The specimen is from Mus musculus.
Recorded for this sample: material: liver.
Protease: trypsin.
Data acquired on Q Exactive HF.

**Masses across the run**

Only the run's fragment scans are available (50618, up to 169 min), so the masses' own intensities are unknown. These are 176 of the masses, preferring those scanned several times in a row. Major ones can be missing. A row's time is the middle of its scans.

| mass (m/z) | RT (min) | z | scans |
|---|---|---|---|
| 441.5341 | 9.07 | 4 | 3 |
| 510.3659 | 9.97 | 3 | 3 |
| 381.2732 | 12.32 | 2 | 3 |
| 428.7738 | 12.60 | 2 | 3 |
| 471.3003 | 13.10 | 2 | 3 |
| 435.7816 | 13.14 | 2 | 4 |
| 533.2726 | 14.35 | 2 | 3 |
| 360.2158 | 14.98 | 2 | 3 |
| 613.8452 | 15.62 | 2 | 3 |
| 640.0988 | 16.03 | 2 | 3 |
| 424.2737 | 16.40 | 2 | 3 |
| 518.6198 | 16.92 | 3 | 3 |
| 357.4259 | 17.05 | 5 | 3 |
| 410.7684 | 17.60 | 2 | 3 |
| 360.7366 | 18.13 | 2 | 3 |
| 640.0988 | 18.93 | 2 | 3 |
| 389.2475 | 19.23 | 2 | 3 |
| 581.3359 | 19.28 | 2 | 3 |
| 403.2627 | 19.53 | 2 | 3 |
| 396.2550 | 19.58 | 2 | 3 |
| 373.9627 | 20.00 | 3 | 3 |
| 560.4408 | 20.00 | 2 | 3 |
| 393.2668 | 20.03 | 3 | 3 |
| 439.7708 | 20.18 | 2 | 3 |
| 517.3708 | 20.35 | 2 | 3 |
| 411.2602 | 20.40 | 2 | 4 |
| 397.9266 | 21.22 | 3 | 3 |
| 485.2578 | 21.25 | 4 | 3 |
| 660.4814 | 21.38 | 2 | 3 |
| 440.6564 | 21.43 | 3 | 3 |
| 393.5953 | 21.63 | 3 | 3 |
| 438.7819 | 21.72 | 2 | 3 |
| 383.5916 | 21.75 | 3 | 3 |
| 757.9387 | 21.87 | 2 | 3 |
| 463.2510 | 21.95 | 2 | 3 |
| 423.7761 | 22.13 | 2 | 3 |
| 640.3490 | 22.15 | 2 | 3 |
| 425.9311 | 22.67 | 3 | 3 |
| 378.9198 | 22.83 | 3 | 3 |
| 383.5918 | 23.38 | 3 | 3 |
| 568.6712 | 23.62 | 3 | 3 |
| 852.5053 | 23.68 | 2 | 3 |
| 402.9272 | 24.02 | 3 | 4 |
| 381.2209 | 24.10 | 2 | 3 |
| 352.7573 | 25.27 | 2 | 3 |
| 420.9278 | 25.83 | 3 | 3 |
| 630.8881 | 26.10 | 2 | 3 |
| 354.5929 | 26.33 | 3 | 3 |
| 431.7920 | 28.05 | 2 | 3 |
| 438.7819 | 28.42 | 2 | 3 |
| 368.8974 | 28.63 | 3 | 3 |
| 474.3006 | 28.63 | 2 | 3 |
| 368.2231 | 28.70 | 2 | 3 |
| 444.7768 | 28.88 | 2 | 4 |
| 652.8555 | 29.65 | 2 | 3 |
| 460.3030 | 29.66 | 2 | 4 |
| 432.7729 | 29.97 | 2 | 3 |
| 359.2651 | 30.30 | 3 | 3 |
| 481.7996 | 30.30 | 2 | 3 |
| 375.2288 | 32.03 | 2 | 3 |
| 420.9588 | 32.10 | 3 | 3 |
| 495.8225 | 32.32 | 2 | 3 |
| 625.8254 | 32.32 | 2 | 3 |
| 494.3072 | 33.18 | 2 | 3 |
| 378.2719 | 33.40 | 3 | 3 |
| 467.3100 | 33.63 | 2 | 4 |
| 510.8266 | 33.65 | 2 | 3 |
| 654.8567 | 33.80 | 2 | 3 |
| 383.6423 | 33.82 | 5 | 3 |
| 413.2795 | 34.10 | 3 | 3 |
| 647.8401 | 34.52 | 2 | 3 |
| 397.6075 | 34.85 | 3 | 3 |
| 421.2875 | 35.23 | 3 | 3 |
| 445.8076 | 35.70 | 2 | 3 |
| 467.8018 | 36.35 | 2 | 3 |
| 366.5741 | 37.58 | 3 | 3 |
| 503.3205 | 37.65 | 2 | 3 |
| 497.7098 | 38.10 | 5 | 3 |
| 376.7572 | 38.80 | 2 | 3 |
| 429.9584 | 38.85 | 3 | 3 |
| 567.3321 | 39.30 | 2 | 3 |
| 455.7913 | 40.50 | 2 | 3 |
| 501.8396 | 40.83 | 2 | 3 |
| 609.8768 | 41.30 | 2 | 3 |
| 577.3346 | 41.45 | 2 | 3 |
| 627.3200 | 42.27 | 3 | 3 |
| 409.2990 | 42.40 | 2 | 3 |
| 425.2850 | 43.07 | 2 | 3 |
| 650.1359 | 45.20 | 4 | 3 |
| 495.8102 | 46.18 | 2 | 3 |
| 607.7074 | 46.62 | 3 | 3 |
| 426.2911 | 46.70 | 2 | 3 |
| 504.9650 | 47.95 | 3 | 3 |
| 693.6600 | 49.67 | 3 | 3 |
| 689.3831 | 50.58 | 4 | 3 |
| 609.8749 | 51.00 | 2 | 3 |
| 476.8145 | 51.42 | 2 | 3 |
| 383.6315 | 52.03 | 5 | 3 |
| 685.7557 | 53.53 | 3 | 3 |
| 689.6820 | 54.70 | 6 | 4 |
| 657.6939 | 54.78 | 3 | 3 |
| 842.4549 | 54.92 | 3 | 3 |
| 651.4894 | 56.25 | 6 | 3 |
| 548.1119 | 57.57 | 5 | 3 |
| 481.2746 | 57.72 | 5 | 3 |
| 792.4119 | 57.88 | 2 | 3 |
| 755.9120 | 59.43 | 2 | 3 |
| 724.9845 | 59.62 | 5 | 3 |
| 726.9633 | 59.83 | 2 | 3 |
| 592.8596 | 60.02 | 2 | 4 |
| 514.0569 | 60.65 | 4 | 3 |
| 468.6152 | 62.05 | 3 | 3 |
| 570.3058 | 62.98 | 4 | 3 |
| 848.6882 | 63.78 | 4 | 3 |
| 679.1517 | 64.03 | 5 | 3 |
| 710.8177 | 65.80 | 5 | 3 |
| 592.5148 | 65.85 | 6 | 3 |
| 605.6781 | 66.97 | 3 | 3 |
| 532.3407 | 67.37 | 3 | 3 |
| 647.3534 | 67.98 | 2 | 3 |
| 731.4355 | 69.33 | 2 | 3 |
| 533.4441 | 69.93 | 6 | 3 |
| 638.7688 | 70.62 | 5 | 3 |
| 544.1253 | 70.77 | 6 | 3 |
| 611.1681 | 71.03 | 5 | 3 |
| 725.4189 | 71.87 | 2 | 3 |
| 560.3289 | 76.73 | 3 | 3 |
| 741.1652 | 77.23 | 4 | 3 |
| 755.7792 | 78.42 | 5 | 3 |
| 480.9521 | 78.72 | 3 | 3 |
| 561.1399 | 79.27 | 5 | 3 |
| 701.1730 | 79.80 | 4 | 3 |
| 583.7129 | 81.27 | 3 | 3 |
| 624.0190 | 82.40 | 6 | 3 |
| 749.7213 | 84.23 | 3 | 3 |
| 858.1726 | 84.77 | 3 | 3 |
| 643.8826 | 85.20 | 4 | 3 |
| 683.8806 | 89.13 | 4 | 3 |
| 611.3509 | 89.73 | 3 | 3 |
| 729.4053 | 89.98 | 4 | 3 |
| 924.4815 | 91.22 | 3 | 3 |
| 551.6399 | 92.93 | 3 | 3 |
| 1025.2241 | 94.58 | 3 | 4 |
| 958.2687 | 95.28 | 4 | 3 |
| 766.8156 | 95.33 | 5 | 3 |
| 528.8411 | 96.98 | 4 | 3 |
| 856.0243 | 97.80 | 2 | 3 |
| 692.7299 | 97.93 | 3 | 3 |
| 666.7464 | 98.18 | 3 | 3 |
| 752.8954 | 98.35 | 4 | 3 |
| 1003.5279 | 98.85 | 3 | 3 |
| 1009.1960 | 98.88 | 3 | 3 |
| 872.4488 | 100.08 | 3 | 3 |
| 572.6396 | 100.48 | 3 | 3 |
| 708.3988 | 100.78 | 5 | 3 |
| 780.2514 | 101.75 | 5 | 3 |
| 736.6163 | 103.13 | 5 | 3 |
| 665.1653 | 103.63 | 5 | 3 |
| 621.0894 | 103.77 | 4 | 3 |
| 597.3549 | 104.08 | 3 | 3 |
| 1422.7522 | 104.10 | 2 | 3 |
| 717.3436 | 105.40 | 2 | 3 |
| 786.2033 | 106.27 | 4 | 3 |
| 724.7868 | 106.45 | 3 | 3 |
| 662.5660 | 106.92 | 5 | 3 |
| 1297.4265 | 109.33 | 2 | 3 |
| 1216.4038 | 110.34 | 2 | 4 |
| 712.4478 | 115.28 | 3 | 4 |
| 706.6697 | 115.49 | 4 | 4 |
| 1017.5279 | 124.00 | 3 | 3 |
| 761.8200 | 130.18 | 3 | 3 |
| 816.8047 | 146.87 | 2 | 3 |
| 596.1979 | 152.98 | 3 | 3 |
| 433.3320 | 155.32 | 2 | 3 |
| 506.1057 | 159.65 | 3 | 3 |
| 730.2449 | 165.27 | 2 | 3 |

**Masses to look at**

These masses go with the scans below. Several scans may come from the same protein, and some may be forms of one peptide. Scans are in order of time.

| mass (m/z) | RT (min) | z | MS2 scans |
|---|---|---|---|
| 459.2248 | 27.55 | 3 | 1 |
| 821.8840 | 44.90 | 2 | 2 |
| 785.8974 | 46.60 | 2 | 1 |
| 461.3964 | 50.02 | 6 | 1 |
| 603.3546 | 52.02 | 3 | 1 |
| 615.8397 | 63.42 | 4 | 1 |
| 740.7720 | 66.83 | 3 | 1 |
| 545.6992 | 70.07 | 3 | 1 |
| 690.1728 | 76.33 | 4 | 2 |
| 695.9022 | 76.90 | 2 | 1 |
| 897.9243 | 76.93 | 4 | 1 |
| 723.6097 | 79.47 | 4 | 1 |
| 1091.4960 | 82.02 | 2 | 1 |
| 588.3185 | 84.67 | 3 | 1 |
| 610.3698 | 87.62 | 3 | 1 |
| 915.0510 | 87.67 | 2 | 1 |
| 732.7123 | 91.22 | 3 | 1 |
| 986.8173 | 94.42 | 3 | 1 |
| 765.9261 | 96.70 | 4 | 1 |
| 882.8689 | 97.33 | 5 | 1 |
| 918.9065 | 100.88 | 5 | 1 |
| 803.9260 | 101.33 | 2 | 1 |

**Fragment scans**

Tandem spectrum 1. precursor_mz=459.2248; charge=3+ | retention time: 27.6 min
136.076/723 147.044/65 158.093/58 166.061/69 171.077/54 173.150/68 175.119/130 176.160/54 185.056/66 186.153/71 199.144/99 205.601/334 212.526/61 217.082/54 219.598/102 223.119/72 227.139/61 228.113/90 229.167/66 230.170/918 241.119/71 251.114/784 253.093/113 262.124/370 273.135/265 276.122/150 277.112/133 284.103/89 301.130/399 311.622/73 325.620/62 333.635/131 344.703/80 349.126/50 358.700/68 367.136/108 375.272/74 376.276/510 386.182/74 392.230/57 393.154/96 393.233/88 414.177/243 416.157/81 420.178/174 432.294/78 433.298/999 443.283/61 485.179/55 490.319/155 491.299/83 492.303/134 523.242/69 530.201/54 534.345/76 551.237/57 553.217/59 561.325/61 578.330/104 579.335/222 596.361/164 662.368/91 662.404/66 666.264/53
Annotated peaks:
- 376.276: y1 +K[+229.1629]
- 433.298: y2 +G
- 596.361: y3 +Y
- 251.114: b2 +[+42.0106]-AH
- 414.177: b3 +Y
- 551.237: b4 +H
- 276.122: b4(2+)
- 666.264: b5 +D
- 333.635: b5(2+)
- 579.335: y3-NH3
- 223.119: a2
- 386.182: a3
- 523.242: a4
- 253.093: internal HD
- 273.135: internal HY-CO
- 301.130: internal HY
- 367.136: internal HDN
- 416.157: internal YHD
- 530.201: internal YHDN
- 553.217: internal HYHD
- 136.076: Imm-Y
- 230.170: cleaved tag
ID: [+42.0106]-AHYHDNYGK[+229.1629]
Confidence: 99%
Source protein: Uricase (Uox, P25688)

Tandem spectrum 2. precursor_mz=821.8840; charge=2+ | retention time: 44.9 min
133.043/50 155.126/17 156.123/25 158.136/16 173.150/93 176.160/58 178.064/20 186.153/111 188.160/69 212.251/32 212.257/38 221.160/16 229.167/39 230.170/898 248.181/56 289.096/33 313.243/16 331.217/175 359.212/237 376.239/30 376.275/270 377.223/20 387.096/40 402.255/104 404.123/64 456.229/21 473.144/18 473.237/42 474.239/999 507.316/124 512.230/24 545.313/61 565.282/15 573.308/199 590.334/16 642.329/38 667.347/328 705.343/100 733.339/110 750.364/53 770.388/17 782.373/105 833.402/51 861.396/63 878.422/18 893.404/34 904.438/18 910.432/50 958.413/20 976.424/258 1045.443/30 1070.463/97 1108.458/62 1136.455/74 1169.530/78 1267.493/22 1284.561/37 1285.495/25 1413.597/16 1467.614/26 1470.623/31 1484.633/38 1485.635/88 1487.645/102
Annotated peaks:
- 376.275: y1 +K[+229.1629]
- 507.316: y2 +M
- 667.347: y3 +C[+57.0215]
- 782.373: y4 +D
- 910.432: y5 +Q
- 1070.463: y6 +C[+57.0215]
- 1169.530: y7 +V
- 1284.561: y8 +D
- 359.212: b1 +[+229.1629]-E
- 474.239: b2 +D
- 573.308: b3 +V
- 733.339: b4 +C[+57.0215]
- 861.396: b5 +Q
- 976.424: b6 +D
- 1136.455: b7 +C[+57.0215]
- 1267.493: b8 +M
- 893.404: y5-NH3
- 456.229: b2-H2O
- 958.413: b6-H2O
- 331.217: a1
- 545.313: a3
- 705.343: a4
- 833.402: a5
- 1108.458: a7
- 289.096: internal C[+57.0215]Q
- 404.123: internal C[+57.0215]QD
- 133.043: Imm-C(cam)
- 230.170: cleaved tag
ID: [+229.1629]-EDVC[+57.0215]QDC[+57.0215]MK[+229.1629]
Confidence: 99%
Source protein: Prosaposin (Psap, Q61207)

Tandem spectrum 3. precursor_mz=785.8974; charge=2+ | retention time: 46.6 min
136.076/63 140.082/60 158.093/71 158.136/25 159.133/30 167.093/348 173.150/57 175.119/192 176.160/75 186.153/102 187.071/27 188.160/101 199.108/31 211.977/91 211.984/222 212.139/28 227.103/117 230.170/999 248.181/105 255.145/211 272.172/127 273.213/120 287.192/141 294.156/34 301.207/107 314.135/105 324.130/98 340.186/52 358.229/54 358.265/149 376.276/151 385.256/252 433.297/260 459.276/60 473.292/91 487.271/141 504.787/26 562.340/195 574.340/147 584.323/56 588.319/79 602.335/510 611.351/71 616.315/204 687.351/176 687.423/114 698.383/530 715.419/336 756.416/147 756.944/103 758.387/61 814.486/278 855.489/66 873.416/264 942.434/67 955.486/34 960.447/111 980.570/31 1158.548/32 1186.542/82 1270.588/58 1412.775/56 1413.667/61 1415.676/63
Annotated peaks:
- 175.119: y1 +R
- 272.172: y2 +P
- 385.256: y3 +L
- 611.351: y5 +PE
- 698.383: y6 +S
- 955.486: y9 +AAD
- 1270.588: y12 +GEE
- 301.207: b1 +[+229.1629]-A
- 358.229: b2 +G
- 487.271: b3 +E
- 616.315: b4 +E
- 687.351: b5 +A
- 758.387: b6 +A
- 873.416: b7 +D
- 960.447: b8 +S
- 1186.542: b10 +PE
- 158.093: y1-NH3
- 255.145: y2-NH3
- 942.434: b8-H2O
- 273.213: a1
- 459.276: a3
- 588.319: a4
- 1158.548: a10
- 314.135: internal SPE
- 340.186: internal PEL
- 230.170: cleaved tag
ID: [+229.1629]-AGEEAADSPELPR
Confidence: 99%
Source protein: Ferredoxin-2, mitochondrial (Fdx2, Q9CPW2)

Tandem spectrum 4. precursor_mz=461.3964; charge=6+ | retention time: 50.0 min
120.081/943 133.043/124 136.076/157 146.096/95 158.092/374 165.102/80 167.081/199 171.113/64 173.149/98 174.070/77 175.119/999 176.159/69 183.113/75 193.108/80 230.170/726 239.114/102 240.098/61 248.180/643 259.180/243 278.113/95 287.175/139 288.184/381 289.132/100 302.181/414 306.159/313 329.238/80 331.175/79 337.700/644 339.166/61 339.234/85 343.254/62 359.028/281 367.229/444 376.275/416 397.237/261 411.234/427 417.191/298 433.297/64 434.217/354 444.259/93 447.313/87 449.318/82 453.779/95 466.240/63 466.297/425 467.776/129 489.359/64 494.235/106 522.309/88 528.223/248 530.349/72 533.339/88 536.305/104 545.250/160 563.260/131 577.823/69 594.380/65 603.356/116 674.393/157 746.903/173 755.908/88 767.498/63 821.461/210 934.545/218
Annotated peaks:
- 175.119: y1 +R
- 306.159: y2 +M
- 434.217: y3 +Q
- 563.260: y4 +E
- 367.229: b1 +[+229.1629]-H
- 466.297: b2 +V
- 603.356: b3 +H
- 302.181: b3(2+)
- 674.393: b4 +A
- 337.700: b4(2+)
- 821.461: b5 +F
- 411.234: b5(2+)
- 934.545: b6 +I
- 467.776: b6(2+)
- 536.305: b7(2+) +H
- 158.092: y1-NH3
- 289.132: y2-NH3
- 417.191: y3-NH3
- 545.250: y4-H2O
- 577.823: b8-H2O(2+)
- 755.908: b12-H2O(2+)
- 339.234: a1
- 239.114: internal HT
- 494.235: internal PTGTH
- 120.081: Imm-F
- 133.043: Imm-C(cam)
- 230.170: cleaved tag
ID: [+229.1629]-HVHAFIHTPTGTHFC[+57.0215]EVEQMR
Confidence: 99%
Source protein: Uricase (Uox, P25688)

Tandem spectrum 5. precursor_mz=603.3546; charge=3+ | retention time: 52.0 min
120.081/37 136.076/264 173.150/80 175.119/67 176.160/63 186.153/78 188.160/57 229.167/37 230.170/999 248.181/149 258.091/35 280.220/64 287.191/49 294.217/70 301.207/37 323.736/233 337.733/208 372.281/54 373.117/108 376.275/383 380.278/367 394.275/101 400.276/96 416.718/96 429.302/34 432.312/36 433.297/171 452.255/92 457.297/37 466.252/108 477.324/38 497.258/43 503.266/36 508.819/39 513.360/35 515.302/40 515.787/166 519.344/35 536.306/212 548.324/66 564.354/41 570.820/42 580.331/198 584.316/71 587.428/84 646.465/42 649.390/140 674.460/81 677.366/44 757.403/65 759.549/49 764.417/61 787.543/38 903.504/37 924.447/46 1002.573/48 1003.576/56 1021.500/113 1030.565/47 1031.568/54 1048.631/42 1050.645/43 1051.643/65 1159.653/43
Annotated peaks:
- 376.275: y1 +K[+229.1629]
- 536.306: y2 +C[+57.0215]
- 649.390: y3 +I
- 764.417: y4 +D
- 924.447: y5 +C[+57.0215]
- 1021.500: y6 +P
- 587.428: b1 +[+229.1629]-K[+229.1629]
- 294.217: b1(2+)
- 674.460: b2 +S
- 337.733: b2(2+)
- 787.543: b3 +L
- 394.275: b3(2+)
- 1159.653: b6 +PC[+57.0215]D
- 580.331: b6(2+)
- 646.465: a2
- 759.549: a3
- 373.117: internal PC[+57.0215]D
- 230.170: cleaved tag
ID: [+229.1629]-K[+229.1629]SLPC[+57.0215]DIC[+57.0215]K[+229.1629]
Confidence: 90%
Source protein: Prosaposin (Psap, Q61207)

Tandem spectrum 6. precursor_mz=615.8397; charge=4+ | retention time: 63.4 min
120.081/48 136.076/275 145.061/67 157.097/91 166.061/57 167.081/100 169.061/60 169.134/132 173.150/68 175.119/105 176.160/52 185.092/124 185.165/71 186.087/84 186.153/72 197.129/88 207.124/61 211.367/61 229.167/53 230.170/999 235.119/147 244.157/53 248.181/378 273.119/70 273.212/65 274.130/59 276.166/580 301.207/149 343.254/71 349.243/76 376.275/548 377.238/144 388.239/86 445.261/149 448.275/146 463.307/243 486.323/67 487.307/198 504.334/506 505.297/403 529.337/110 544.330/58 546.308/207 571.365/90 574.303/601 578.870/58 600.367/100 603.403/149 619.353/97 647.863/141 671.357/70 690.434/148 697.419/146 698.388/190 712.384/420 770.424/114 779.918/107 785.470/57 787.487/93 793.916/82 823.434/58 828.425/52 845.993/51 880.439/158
Annotated peaks:
- 376.275: y1 +K[+229.1629]
- 504.334: y2 +Q
- 603.403: y3 +V
- 690.434: y4 +S
- 787.487: y5 +P
- 377.238: b1 +[+229.1629]-F
- 448.275: b2 +A
- 505.297: b3 +G
- 880.439: b6 +PYD
- 619.353: b7(2+) +K[+229.1629]
- 647.863: b8(2+) +G
- 712.384: b9(2+) +E
- 793.916: b10(2+) +Y
- 486.323: y2-H2O
- 487.307: y2-NH3
- 244.157: y2-NH3(2+)
- 828.425: b11-H2O(2+)
- 349.243: a1
- 544.330: internal K[+229.1629]GE
- 120.081: Imm-F
- 136.076: Imm-Y
- 230.170: cleaved tag
ID: [+229.1629]-FAGPYDK[+229.1629]GEYSPSVQK[+229.1629]
Confidence: 99%
Source protein: Uricase (Uox, P25688)

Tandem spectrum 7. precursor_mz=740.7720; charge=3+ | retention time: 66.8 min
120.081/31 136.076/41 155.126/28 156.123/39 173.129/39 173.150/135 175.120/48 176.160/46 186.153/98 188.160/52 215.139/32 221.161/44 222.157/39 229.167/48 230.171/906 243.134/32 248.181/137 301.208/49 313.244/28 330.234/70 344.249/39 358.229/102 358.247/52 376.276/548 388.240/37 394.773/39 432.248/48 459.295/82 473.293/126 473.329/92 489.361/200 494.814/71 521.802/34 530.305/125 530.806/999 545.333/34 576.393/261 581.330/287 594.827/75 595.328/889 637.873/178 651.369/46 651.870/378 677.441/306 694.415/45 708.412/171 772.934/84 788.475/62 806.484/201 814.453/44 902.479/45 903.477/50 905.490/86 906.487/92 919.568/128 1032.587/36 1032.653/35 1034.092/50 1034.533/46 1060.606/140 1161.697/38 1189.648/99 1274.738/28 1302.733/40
Annotated peaks:
- 376.276: y1 +K[+229.1629]
- 489.361: y2 +L
- 576.393: y3 +S
- 459.295: y6(2+) +LEV
- 1274.738: y9 +DEL
- 637.873: y9(2+)
- 358.229: b1 +[+229.1629]-Q
- 358.247: b2(2+) +K[+229.1629]
- 473.293: b4(2+) +TE
- 1060.606: b5 +D
- 530.806: b5(2+)
- 1189.648: b6 +E
- 595.328: b6(2+)
- 1302.733: b7 +L
- 651.870: b7(2+)
- 708.412: b8(2+) +L
- 772.934: b9(2+) +E
- 521.802: b5-H2O(2+)
- 330.234: a1
- 215.139: internal EL-CO
- 243.134: internal EL
- 230.171: cleaved tag
ID: [+229.1629]-QK[+229.1629]TEDELLEVSLK[+229.1629] via the M+1 peak
Confidence: 99%
Source protein: Liver carboxylesterase 1 (Ces1, Q8VCC2)

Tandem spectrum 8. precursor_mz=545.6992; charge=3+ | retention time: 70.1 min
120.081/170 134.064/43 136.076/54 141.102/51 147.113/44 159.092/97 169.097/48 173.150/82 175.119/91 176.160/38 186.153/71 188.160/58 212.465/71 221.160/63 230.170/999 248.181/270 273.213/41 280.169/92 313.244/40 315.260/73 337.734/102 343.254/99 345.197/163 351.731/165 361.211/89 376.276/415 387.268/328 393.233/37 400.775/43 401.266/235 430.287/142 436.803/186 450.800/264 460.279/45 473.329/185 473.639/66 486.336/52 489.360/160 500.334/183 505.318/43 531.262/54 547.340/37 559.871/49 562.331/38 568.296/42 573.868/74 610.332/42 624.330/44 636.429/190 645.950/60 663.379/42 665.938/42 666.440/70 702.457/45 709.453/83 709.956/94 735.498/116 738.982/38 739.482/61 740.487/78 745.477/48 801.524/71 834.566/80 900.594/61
Annotated peaks:
- 376.276: y1 +K[+229.1629]
- 489.360: y2 +L
- 636.429: y3 +F
- 735.498: y4 +V
- 834.566: y5 +V
- 645.950: y7(2+) +K[+229.1629]V
- 345.197: b1 +[+229.1629]-D
- 702.457: b2 +K[+229.1629]
- 351.731: b2(2+)
- 801.524: b3 +V
- 401.266: b3(2+)
- 900.594: b4 +V
- 450.800: b4(2+)
- 500.334: b5(2+) +V
- 573.868: b6(2+) +F
- 120.081: Imm-F
- 230.170: cleaved tag
ID: [+229.1629]-DK[+229.1629]VVVFLK[+229.1629]
Confidence: 99%
Source protein: Glutaredoxin-related protein 5, mitochondrial (Glrx5, Q80Y14)

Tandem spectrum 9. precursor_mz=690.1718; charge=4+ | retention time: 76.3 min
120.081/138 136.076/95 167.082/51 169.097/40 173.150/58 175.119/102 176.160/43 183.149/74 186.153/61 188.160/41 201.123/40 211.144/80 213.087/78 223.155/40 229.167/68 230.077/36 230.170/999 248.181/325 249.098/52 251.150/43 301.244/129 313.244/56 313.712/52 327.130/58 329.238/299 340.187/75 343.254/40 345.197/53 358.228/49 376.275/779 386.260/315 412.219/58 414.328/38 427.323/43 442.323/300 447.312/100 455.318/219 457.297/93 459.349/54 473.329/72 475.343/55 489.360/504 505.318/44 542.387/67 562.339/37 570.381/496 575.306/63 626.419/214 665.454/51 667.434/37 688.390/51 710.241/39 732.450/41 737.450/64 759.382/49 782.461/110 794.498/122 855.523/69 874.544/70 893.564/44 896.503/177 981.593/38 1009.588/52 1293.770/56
Annotated peaks:
- 376.275: y1 +K[+229.1629]
- 489.360: y2 +L
- 626.419: y3 +H
- 313.712: y3(2+)
- 855.523: y5 +TQ
- 1293.770: y9
- 874.544: y11(2+) +PK[+229.1629]
- 329.238: b1 +[+229.1629]-V
- 442.323: b2 +I
- 570.381: b3 +Q
- 667.434: b4 +P
- 782.461: b5 +N[+0.9840]
- 896.503: b7 +GG
- 1009.588: b8 +I
- 732.450: b10(2+) +PK[+229.1629]
- 737.450: y4-NH3
- 301.244: a1
- 414.328: a2
- 542.387: a3
- 981.593: a8
- 183.149: internal IP-CO
- 201.123: internal VT
- 211.144: internal IP
- 213.087: internal PN[+0.9840]
- 223.155: internal HL-CO
- 230.077: internal N[+0.9840]GG
- 251.150: internal HL
- 327.130: internal PN[+0.9840]GG
- 340.187: internal PLE
- 427.323: internal PK[+229.1629]-CO
- 455.318: internal PK[+229.1629]
- 665.454: internal IPK[+229.1629]P
- 794.498: internal PK[+229.1629]PLE
- 893.564: internal PK[+229.1629]PLEV
- 230.170: cleaved tag
ID: [+229.1629]-VIQPN[+0.9840]GGIPK[+229.1629]PLEVTQHLK[+229.1629] via the M+1 peak
Confidence: 90%
Source protein: Desmoglein-2 (Dsg2, O55111)

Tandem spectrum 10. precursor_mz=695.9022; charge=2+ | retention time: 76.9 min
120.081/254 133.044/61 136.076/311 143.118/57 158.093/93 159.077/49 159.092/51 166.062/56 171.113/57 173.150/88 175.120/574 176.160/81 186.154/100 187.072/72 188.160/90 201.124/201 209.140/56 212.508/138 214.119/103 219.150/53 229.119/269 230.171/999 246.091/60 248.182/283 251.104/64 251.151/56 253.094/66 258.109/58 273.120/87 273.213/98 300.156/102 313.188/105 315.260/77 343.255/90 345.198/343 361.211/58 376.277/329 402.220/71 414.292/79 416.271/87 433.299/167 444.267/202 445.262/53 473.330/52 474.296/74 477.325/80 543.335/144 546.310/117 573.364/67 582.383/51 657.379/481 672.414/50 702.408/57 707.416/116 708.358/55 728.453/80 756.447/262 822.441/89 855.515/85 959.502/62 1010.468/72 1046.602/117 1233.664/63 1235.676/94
Annotated peaks:
- 175.120: y1 +R
- 1046.602: y9
- 345.198: b1 +[+229.1629]-D
- 444.267: b2 +V
- 543.335: b3 +V
- 657.379: b4 +N
- 756.447: b5 +V
- 855.515: b6 +V
- 158.093: y1-NH3
- 273.120: y2-NH3
- 416.271: a2
- 728.453: a5
- 313.188: internal VVN
- 120.081: Imm-F
- 230.171: cleaved tag
ID: [+229.1629]-DVVNVVFVDR
Confidence: 90%
Source protein: Ferredoxin-2, mitochondrial (Fdx2, Q9CPW2)

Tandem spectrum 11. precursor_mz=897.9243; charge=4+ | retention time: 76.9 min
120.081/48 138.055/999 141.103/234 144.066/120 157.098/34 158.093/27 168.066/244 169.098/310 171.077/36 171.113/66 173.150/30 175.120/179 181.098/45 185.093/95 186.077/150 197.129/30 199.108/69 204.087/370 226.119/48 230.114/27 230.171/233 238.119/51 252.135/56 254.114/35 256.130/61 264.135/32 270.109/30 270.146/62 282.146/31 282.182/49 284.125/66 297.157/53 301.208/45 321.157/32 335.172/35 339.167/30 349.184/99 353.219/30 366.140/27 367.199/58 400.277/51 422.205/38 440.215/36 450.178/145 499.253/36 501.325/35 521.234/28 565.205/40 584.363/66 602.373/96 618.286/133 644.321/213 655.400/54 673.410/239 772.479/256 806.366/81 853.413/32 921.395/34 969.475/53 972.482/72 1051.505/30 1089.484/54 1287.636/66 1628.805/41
Annotated peaks: nothing assigned
ID: not identified

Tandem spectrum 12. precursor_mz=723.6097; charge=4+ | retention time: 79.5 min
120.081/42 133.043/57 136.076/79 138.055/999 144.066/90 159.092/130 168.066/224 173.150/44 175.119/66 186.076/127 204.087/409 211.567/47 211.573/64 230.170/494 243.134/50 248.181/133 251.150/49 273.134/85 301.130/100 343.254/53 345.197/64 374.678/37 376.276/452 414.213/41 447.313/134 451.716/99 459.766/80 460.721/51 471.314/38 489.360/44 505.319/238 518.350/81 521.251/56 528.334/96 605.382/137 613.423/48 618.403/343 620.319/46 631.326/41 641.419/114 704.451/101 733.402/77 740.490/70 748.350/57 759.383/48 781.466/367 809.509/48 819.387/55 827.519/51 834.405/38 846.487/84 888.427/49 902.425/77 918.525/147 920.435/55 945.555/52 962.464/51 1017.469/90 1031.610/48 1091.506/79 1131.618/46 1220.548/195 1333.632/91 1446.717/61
Annotated peaks: nothing assigned
ID: no peptide assigned

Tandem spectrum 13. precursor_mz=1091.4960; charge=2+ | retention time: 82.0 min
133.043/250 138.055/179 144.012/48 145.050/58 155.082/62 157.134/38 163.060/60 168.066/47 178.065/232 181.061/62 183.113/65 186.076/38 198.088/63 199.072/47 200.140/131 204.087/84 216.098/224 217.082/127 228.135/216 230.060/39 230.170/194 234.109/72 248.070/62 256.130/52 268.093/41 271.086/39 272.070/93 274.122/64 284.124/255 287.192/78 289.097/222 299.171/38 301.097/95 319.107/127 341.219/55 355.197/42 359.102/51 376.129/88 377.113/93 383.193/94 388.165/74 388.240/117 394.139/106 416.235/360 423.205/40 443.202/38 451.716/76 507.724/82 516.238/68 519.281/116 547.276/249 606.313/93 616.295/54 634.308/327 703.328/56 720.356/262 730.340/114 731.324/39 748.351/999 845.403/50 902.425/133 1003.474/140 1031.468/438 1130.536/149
Annotated peaks:
- 234.109: y2 +QS
- 394.139: y3 +C[+57.0215]
- 287.192: b1 +[+229.1629]-G
- 416.235: b2 +E
- 547.276: b3 +M
- 634.308: b4 +S
- 748.351: b5 +N
- 845.403: b6 +P
- 902.425: b7 +G
- 1031.468: b8 +E
- 1130.536: b9 +V
- 216.098: y2-H2O
- 217.082: y2-NH3
- 376.129: y3-H2O
- 377.113: y3-NH3
- 616.295: b4-H2O
- 730.340: b5-H2O
- 731.324: b5-NH3
- 388.240: a2
- 519.281: a3
- 606.313: a4
- 720.356: a5
- 1003.474: a8
- 155.082: internal PG
- 200.140: internal LN-CO
- 228.135: internal LN
- 230.060: internal C[+57.0215]S-H2O
- 248.070: internal C[+57.0215]S
- 274.122: internal LC[+57.0215]
- 284.124: internal PGE
- 289.097: internal C[+57.0215]Q
- 299.171: internal ALN
- 301.097: internal C[+57.0215]SA-H2O
- 319.107: internal C[+57.0215]SA
- 341.219: internal LNL
- 383.193: internal PGEV
- 388.165: internal NLC[+57.0215]
- 133.043: Imm-C(cam)
- 230.170: cleaved tag
ID: [+229.1629]-GEMSNPGEVC[+57.0215]SALNLC[+57.0215]QS
Confidence: 99%
Source protein: Prosaposin (Psap, Q61207)

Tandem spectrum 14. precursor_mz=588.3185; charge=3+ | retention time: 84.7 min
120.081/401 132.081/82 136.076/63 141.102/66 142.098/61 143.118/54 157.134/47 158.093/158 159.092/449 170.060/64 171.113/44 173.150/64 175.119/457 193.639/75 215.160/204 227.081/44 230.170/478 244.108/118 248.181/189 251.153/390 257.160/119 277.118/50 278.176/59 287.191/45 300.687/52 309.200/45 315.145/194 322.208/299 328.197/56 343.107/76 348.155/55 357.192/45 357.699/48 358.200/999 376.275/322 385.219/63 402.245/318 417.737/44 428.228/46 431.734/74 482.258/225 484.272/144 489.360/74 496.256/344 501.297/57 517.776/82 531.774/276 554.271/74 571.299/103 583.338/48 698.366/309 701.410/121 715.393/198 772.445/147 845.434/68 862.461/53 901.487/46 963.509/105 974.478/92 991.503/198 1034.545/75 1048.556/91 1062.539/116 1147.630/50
Annotated peaks:
- 175.119: y1 +R
- 402.245: y4 +GAV
- 701.410: y6 +IW
- 772.445: y7 +A
- 901.487: y8 +E
- 1048.556: y9 +F
- 193.639: b1(2+) +[+229.1629]-R
- 501.297: b2 +D
- 251.153: b2(2+)
- 300.687: b3(2+) +V
- 715.393: b4 +D
- 358.200: b4(2+)
- 862.461: b5 +F
- 431.734: b5(2+)
- 991.503: b6 +E
- 496.256: b6(2+)
- 1062.539: b7 +A
- 531.774: b7(2+)
- 158.093: y1-NH3
- 257.160: y2-NH3
- 328.197: y3-NH3
- 385.219: y4-NH3
- 571.299: y5-NH3
- 484.272: b2-NH3
- 583.338: b3-NH3
- 698.366: b4-NH3
- 845.434: b5-NH3
- 974.478: b6-NH3
- 963.509: a6
- 1034.545: a7
- 143.118: internal AV-CO
- 171.113: internal AV
- 244.108: internal WG
- 277.118: internal FE
- 315.145: internal WGA
- 348.155: internal FEA
- 357.192: internal IWG
- 428.228: internal AIWG
- 120.081: Imm-F
- 159.092: Imm-W
- 230.170: cleaved tag
ID: [+229.1629]-RDVDFEAIWGAVR
Confidence: 99%
Source protein: Uricase (Uox, P25688)

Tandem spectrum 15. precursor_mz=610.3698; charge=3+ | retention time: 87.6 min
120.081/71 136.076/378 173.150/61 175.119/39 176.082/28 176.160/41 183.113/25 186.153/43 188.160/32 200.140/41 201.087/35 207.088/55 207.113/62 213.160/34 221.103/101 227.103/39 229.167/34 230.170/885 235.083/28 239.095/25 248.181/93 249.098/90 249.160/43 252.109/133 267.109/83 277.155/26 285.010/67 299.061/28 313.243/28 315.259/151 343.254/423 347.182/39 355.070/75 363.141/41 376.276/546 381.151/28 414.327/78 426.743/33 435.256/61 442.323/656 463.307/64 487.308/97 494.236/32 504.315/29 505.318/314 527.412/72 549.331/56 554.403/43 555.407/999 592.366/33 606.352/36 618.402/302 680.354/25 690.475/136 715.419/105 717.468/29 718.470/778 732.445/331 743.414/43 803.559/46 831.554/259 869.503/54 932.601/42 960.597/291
Annotated peaks:
- 376.276: y1 +K[+229.1629]
- 505.318: y2 +E
- 618.402: y3 +L
- 732.445: y4 +N
- 869.503: y5 +H
- 435.256: y5(2+)
- 343.254: b1 +[+229.1629]-L
- 442.323: b2 +V
- 555.407: b3 +L
- 718.470: b4 +Y
- 831.554: b5 +L
- 960.597: b6 +E
- 549.331: b7(2+) +H
- 606.352: b8(2+) +N
- 487.308: y2-H2O
- 715.419: y4-NH3
- 426.743: y5-NH3(2+)
- 315.259: a1
- 414.327: a2
- 527.412: a3
- 690.475: a4
- 803.559: a5
- 932.601: a6
- 213.160: internal VL
- 249.098: internal EH-H2O
- 249.160: internal LY-CO
- 252.109: internal HN
- 267.109: internal EH
- 277.155: internal LY
- 363.141: internal EHN-H2O
- 381.151: internal EHN
- 494.236: internal LEHN
- 136.076: Imm-Y
- 230.170: cleaved tag
ID: [+229.1629]-LVLYLEHNLEK[+229.1629]
Confidence: 99%
Source protein: Prosaposin (Psap, Q61207)

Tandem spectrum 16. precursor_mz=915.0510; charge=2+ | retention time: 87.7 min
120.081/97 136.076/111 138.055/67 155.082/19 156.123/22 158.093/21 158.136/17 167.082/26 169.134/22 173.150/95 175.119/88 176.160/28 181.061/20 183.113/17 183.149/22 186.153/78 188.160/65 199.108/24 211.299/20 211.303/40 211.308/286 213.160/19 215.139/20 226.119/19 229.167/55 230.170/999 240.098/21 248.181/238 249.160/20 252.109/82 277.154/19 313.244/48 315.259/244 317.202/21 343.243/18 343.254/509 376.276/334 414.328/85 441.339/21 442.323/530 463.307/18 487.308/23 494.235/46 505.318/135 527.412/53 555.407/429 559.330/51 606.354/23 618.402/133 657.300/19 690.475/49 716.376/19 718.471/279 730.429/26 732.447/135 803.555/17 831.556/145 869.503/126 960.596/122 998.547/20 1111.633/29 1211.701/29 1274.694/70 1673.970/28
Same neutral mass as scan 15, in a different charge state and at about the same time. Recurring here: scan 15's b5, b6, b8(2+), y1, y2, y3, y4 and y5.
Annotated peaks:
- 376.276: y1 +K[+229.1629]
- 505.318: y2 +E
- 618.402: y3 +L
- 732.447: y4 +N
- 869.503: y5 +H
- 998.547: y6 +E
- 1111.633: y7 +L
- 1274.694: y8 +Y
- 343.254: b1 +[+229.1629]-L
- 442.323: b2 +V
- 555.407: b3 +L
- 718.471: b4 +Y
- 831.556: b5 +L
- 960.596: b6 +E
- 1211.701: b8 +HN
- 606.354: b8(2+)
- 487.308: y2-H2O
- 315.259: a1
- 414.328: a2
- 527.412: a3
- 690.475: a4
- 803.555: a5
- 213.160: internal VL
- 249.160: internal LY-CO
- 252.109: internal HN
- 277.154: internal LY
- 494.235: internal LEHN
- 136.076: Imm-Y
- 230.170: cleaved tag
ID: [+229.1629]-LVLYLEHNLEK[+229.1629]
Confidence: 99%
Source protein: Prosaposin (Psap, Q61207)

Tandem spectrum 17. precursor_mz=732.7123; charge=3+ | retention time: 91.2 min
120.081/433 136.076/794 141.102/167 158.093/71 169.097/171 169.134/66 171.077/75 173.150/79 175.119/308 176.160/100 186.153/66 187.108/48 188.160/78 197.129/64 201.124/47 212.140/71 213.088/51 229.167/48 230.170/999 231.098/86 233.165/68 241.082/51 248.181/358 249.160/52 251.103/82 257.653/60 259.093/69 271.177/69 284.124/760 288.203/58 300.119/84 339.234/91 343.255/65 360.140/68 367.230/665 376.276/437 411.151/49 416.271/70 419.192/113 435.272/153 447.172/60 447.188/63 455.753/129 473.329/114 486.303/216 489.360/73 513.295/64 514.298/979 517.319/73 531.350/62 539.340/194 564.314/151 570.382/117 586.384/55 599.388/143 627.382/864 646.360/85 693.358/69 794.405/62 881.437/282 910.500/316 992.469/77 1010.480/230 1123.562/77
Annotated peaks:
- 175.119: y1 +R
- 288.203: y2 +I
- 435.272: y3 +F
- 564.314: y4 +E
- 693.358: y5 +E
- 794.405: y6 +T
- 881.437: y7 +S
- 1010.480: y8 +E
- 1123.562: y9 +L
- 367.230: b1 +[+229.1629]-H
- 514.298: b2 +F
- 257.653: b2(2+)
- 627.382: b3 +I
- 910.500: b6 +PAD
- 455.753: b6(2+)
- 158.093: y1-NH3
- 271.177: y2-NH3
- 992.469: y8-H2O
- 339.234: a1
- 486.303: a2
- 599.388: a3
- 141.102: internal PA-CO
- 169.097: internal PA
- 213.088: internal TE-H2O
- 231.098: internal TE
- 241.082: internal EE-H2O
- 259.093: internal EE
- 284.124: internal PAD
- 360.140: internal TEE
- 447.172: internal ESTE
- 447.188: internal PADY
- 120.081: Imm-F
- 136.076: Imm-Y
- 230.170: cleaved tag
ID: [+229.1629]-HFIPADYLESTEEFIR
Confidence: 99%
Source protein: Sorbin and SH3 domain-containing protein 1 (Sorbs1, Q62417)

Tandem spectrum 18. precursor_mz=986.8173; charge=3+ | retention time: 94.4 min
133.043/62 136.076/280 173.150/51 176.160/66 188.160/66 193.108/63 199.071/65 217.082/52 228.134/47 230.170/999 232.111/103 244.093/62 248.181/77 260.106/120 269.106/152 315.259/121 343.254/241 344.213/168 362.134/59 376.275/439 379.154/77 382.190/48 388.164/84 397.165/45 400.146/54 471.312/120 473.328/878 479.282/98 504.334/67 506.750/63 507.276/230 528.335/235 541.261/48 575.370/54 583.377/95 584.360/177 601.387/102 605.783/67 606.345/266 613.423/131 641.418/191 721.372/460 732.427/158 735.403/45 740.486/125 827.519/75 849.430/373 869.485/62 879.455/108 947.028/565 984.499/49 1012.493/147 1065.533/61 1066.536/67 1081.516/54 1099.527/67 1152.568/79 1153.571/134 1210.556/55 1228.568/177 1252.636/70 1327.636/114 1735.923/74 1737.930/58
Annotated peaks:
- 376.275: y1 +K[+229.1629]
- 473.328: y2 +P
- 601.387: y3 +Q
- 732.427: y4 +M
- 869.485: y5 +H
- 344.213: b1 +[+229.1629]-N
- 507.276: b2 +Y
- 606.345: b3 +V
- 721.372: b4 +D
- 849.430: b5 +Q
- 1012.493: b6 +Y
- 1099.527: b7 +S
- 1228.568: b8 +E
- 1327.636: b9 +V
- 583.377: y3-H2O
- 584.360: y3-NH3
- 1081.516: b7-H2O
- 1210.556: b8-H2O
- 479.282: a2
- 984.499: a6
- 199.071: internal SE-H2O
- 217.082: internal SE
- 228.134: internal VQ
- 232.111: internal VC[+57.0215]-CO
- 244.093: internal DQ
- 260.106: internal VC[+57.0215]
- 269.106: internal MH
- 382.190: internal LMH
- 388.164: internal C[+57.0215]VQ
- 397.165: internal HMQ
- 400.146: internal MHM
- 133.043: Imm-C(cam)
- 136.076: Imm-Y
- 230.170: cleaved tag
ID: [+229.1629]-NYVDQYSEVC[+57.0215]VQMLMHMQPK[+229.1629]
Confidence: 99%
Source protein: a variant or close relative of Prosaposin (Psap, Q61207)

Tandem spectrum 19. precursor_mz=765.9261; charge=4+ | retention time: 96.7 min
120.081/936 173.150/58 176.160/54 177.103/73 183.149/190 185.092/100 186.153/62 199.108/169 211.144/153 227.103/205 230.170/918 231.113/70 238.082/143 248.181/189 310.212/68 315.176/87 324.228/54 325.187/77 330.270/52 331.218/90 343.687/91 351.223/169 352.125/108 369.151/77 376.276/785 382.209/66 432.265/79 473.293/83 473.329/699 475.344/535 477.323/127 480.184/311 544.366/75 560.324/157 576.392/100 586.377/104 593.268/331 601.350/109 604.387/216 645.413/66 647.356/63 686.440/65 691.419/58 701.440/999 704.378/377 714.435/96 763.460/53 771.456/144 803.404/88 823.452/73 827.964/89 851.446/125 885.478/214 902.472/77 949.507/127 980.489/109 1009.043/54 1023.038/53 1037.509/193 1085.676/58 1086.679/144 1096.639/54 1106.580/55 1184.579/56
Annotated peaks:
- 376.276: y1 +K[+229.1629]
- 475.344: y2 +V
- 604.387: y3 +E
- 701.440: y4 +P
- 351.223: y4(2+)
- 331.218: b1 +[+229.1629]-T
- 432.265: b2 +T
- 560.324: b3 +Q
- 647.356: b4 +S
- 704.378: b5 +G
- 851.446: b6 +F
- 980.489: b7 +E
- 1037.509: b8 +G
- 1184.579: b9 +F
- 827.964: b11(2+) +LK[+229.1629]
- 885.478: b12(2+) +D
- 949.507: b13(2+) +Q
- 1023.038: b14(2+) +F
- 586.377: y3-H2O
- 823.452: a6
- 183.149: internal LP-CO
- 199.108: internal PE-CO
- 211.144: internal LP
- 227.103: internal PE
- 473.293: internal K[+229.1629]D
- 601.350: internal K[+229.1629]DQ
- 714.435: internal LK[+229.1629]DQ
- 120.081: Imm-F
- 230.170: cleaved tag
ID: [+229.1629]-TTQSGFEGFLK[+229.1629]DQFTTLPEVK[+229.1629]
Confidence: 99%
Source protein: Uricase (Uox, P25688)

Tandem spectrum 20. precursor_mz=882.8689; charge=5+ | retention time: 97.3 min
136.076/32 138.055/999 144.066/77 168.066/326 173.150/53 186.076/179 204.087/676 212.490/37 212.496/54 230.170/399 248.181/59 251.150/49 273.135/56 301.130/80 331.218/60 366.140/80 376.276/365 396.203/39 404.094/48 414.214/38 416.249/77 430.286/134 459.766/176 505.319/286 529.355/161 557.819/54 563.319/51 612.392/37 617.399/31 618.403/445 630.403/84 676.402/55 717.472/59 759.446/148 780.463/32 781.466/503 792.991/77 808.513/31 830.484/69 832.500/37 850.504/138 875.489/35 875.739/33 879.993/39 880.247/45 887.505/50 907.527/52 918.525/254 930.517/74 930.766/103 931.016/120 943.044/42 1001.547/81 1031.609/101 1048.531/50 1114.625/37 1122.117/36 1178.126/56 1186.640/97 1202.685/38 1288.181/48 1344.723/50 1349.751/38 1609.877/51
Annotated peaks: nothing assigned
ID: unknown

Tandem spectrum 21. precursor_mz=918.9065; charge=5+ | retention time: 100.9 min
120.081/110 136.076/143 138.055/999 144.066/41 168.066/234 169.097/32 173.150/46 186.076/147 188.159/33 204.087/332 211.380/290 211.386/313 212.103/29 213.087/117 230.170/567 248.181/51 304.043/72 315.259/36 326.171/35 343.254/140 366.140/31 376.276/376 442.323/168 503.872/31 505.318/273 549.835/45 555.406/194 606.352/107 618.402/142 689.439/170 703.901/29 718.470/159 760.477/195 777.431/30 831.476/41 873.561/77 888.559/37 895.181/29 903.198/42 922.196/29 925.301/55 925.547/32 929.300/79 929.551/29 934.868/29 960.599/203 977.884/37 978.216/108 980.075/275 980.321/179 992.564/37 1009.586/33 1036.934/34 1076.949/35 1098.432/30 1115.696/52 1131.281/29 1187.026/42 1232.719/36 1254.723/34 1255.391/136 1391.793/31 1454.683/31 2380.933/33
Annotated peaks:
- 376.276: y1 +K[+229.1629]
- 505.318: y2 +E
- 618.402: y3 +L
- 689.439: y4 +A
- 760.477: y5 +A
- 873.561: y6 +L
- 1115.696: y8 +EI
- 343.254: b1 +[+229.1629]-L
- 442.323: b2 +V
- 555.406: b3 +L
- 718.470: b4 +Y
- 960.599: b6 +LE
- 606.352: b8(2+) +HN
- 549.835: y8-NH3(2+)
- 315.259: a1
- 138.055: HexNAc fragment oxonium
- 144.066: HexNAc fragment oxonium
- 168.066: HexNAc-2H2O oxonium
- 186.076: HexNAc-H2O oxonium
- 204.087: HexNAc oxonium
- 366.140: HexHexNAc oxonium
- 929.300: Y0(4+)
- 980.075: Y1(4+)
- 136.076: Imm-Y
- 230.170: cleaved tag
- 929.551: Y0(4+)+i
- 980.321: Y1(4+)+i
ID: [+229.1629]-LVLYLEHNLEK[+229.1629]NSTK[+229.1629]EEILAALEK[+229.1629] plus an N-glycan near 876 Da; its composition is open
Confidence: 90%
Source protein: Prosaposin (Psap, Q61207)

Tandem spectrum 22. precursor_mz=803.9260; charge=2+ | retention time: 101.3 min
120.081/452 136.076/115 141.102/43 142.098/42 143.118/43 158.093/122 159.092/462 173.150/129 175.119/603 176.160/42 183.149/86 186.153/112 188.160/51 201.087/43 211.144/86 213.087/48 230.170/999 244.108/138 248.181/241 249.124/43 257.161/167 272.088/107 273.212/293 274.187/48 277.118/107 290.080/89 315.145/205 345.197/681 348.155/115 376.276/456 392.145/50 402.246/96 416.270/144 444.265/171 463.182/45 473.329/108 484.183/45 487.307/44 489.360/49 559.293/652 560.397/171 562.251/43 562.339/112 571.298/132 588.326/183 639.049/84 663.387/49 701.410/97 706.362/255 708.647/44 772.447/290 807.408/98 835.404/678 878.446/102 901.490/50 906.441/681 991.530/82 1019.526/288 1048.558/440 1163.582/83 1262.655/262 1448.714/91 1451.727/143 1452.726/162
Relative to scan 14, this peptide measures about 156.10 Da lighter. Shared peaks include scan 14's y1, y4, y6, y7, y8 and y9. Moved by the same mass: that scan's b2 to 345.197 (b1 here), b4 to 559.293 (b3 here), b5 to 706.362 (b4 here), b6 to 835.404 (b5 here), b7 to 906.441 (b6 here).
Annotated peaks:
- 175.119: y1 +R
- 274.187: y2 +V
- 402.246: y4 +GA
- 588.326: y5 +W
- 701.410: y6 +I
- 772.447: y7 +A
- 901.490: y8 +E
- 1048.558: y9 +F
- 1163.582: y10 +D
- 1262.655: y11 +V
- 345.197: b1 +[+229.1629]-D
- 444.265: b2 +V
- 559.293: b3 +D
- 706.362: b4 +F
- 835.404: b5 +E
- 906.441: b6 +A
- 1019.526: b7 +I
- 158.093: y1-NH3
- 257.161: y2-NH3
- 571.298: y5-NH3
- 416.270: a2
- 807.408: a5
- 878.446: a6
- 991.530: a7
- 201.087: internal EA
- 244.108: internal WG
- 249.124: internal FE-CO
- 277.118: internal FE
- 315.145: internal WGA
- 348.155: internal FEA
- 392.145: internal DFE
- 463.182: internal DFEA
- 120.081: Imm-F
- 159.092: Imm-W
- 230.170: cleaved tag
ID: [+229.1629]-DVDFEAIWGAVR
Confidence: 99%
Source protein: Uricase (Uox, P25688)

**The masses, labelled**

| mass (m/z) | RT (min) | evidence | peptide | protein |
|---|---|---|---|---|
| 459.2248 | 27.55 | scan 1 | [+42.0106]-AHYHDNYGK[+229.1629] | Uox |
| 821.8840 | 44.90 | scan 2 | [+229.1629]-EDVC[+57.0215]QDC[+57.0215]MK[+229.1629] | Psap |
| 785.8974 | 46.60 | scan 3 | [+229.1629]-AGEEAADSPELPR | Fdx2 |
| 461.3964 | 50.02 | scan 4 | [+229.1629]-HVHAFIHTPTGTHFC[+57.0215]EVEQMR | Uox |
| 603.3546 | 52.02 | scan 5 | [+229.1629]-K[+229.1629]SLPC[+57.0215]DIC[+57.0215]K[+229.1629] | Psap |
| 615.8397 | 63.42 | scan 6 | [+229.1629]-FAGPYDK[+229.1629]GEYSPSVQK[+229.1629] | Uox |
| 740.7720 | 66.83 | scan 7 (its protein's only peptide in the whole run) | [+229.1629]-QK[+229.1629]TEDELLEVSLK[+229.1629] via the M+1 peak | Ces1 (rests on one peptide) |
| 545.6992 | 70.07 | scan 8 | [+229.1629]-DK[+229.1629]VVVFLK[+229.1629] | Glrx5 |
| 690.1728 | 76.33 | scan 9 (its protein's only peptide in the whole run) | [+229.1629]-VIQPN[+0.9840]GGIPK[+229.1629]PLEVTQHLK[+229.1629] via the M+1 peak | Dsg2 (rests on one peptide) |
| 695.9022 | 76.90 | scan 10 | [+229.1629]-DVVNVVFVDR | Fdx2 |
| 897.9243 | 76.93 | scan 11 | not assigned | - |
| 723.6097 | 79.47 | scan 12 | not assigned | - |
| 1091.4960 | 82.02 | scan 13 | [+229.1629]-GEMSNPGEVC[+57.0215]SALNLC[+57.0215]QS | Psap |
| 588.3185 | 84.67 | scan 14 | [+229.1629]-RDVDFEAIWGAVR | Uox |
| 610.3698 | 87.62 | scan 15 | [+229.1629]-LVLYLEHNLEK[+229.1629] | Psap |
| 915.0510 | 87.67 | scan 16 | [+229.1629]-LVLYLEHNLEK[+229.1629] | Psap |
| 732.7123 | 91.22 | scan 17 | [+229.1629]-HFIPADYLESTEEFIR | Sorbs1 |
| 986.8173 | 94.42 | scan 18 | [+229.1629]-NYVDQYSEVC[+57.0215]VQMLMHMQPK[+229.1629] | a variant or close relative of Psap |
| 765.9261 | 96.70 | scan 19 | [+229.1629]-TTQSGFEGFLK[+229.1629]DQFTTLPEVK[+229.1629] | Uox |
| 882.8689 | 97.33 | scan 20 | not assigned | - |
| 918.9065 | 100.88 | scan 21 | [+229.1629]-LVLYLEHNLEK[+229.1629]NSTK[+229.1629]EEILAALEK[+229.1629], glycosylated (about 876 Da of glycan, composition uncertain) | Psap |
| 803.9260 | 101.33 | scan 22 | [+229.1629]-DVDFEAIWGAVR | Uox |

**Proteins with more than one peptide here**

- Scans 1, 4, 6, 14, 19 and 22: 6 peptides of Uricase (Uox, P25688). These scans cover residues 2-10, 127-147, 165-185, 202-214 and 221-236 of its 303 residues.
- Scans 2, 5, 13, 15, 16, 18 and 21: 6 peptides of Prosaposin (Psap, Q61207) or of its close relatives.
- Scans 3 and 10: 2 peptides of Ferredoxin-2, mitochondrial (Fdx2, Q9CPW2). These scans cover residues 44-66 of its 174 residues.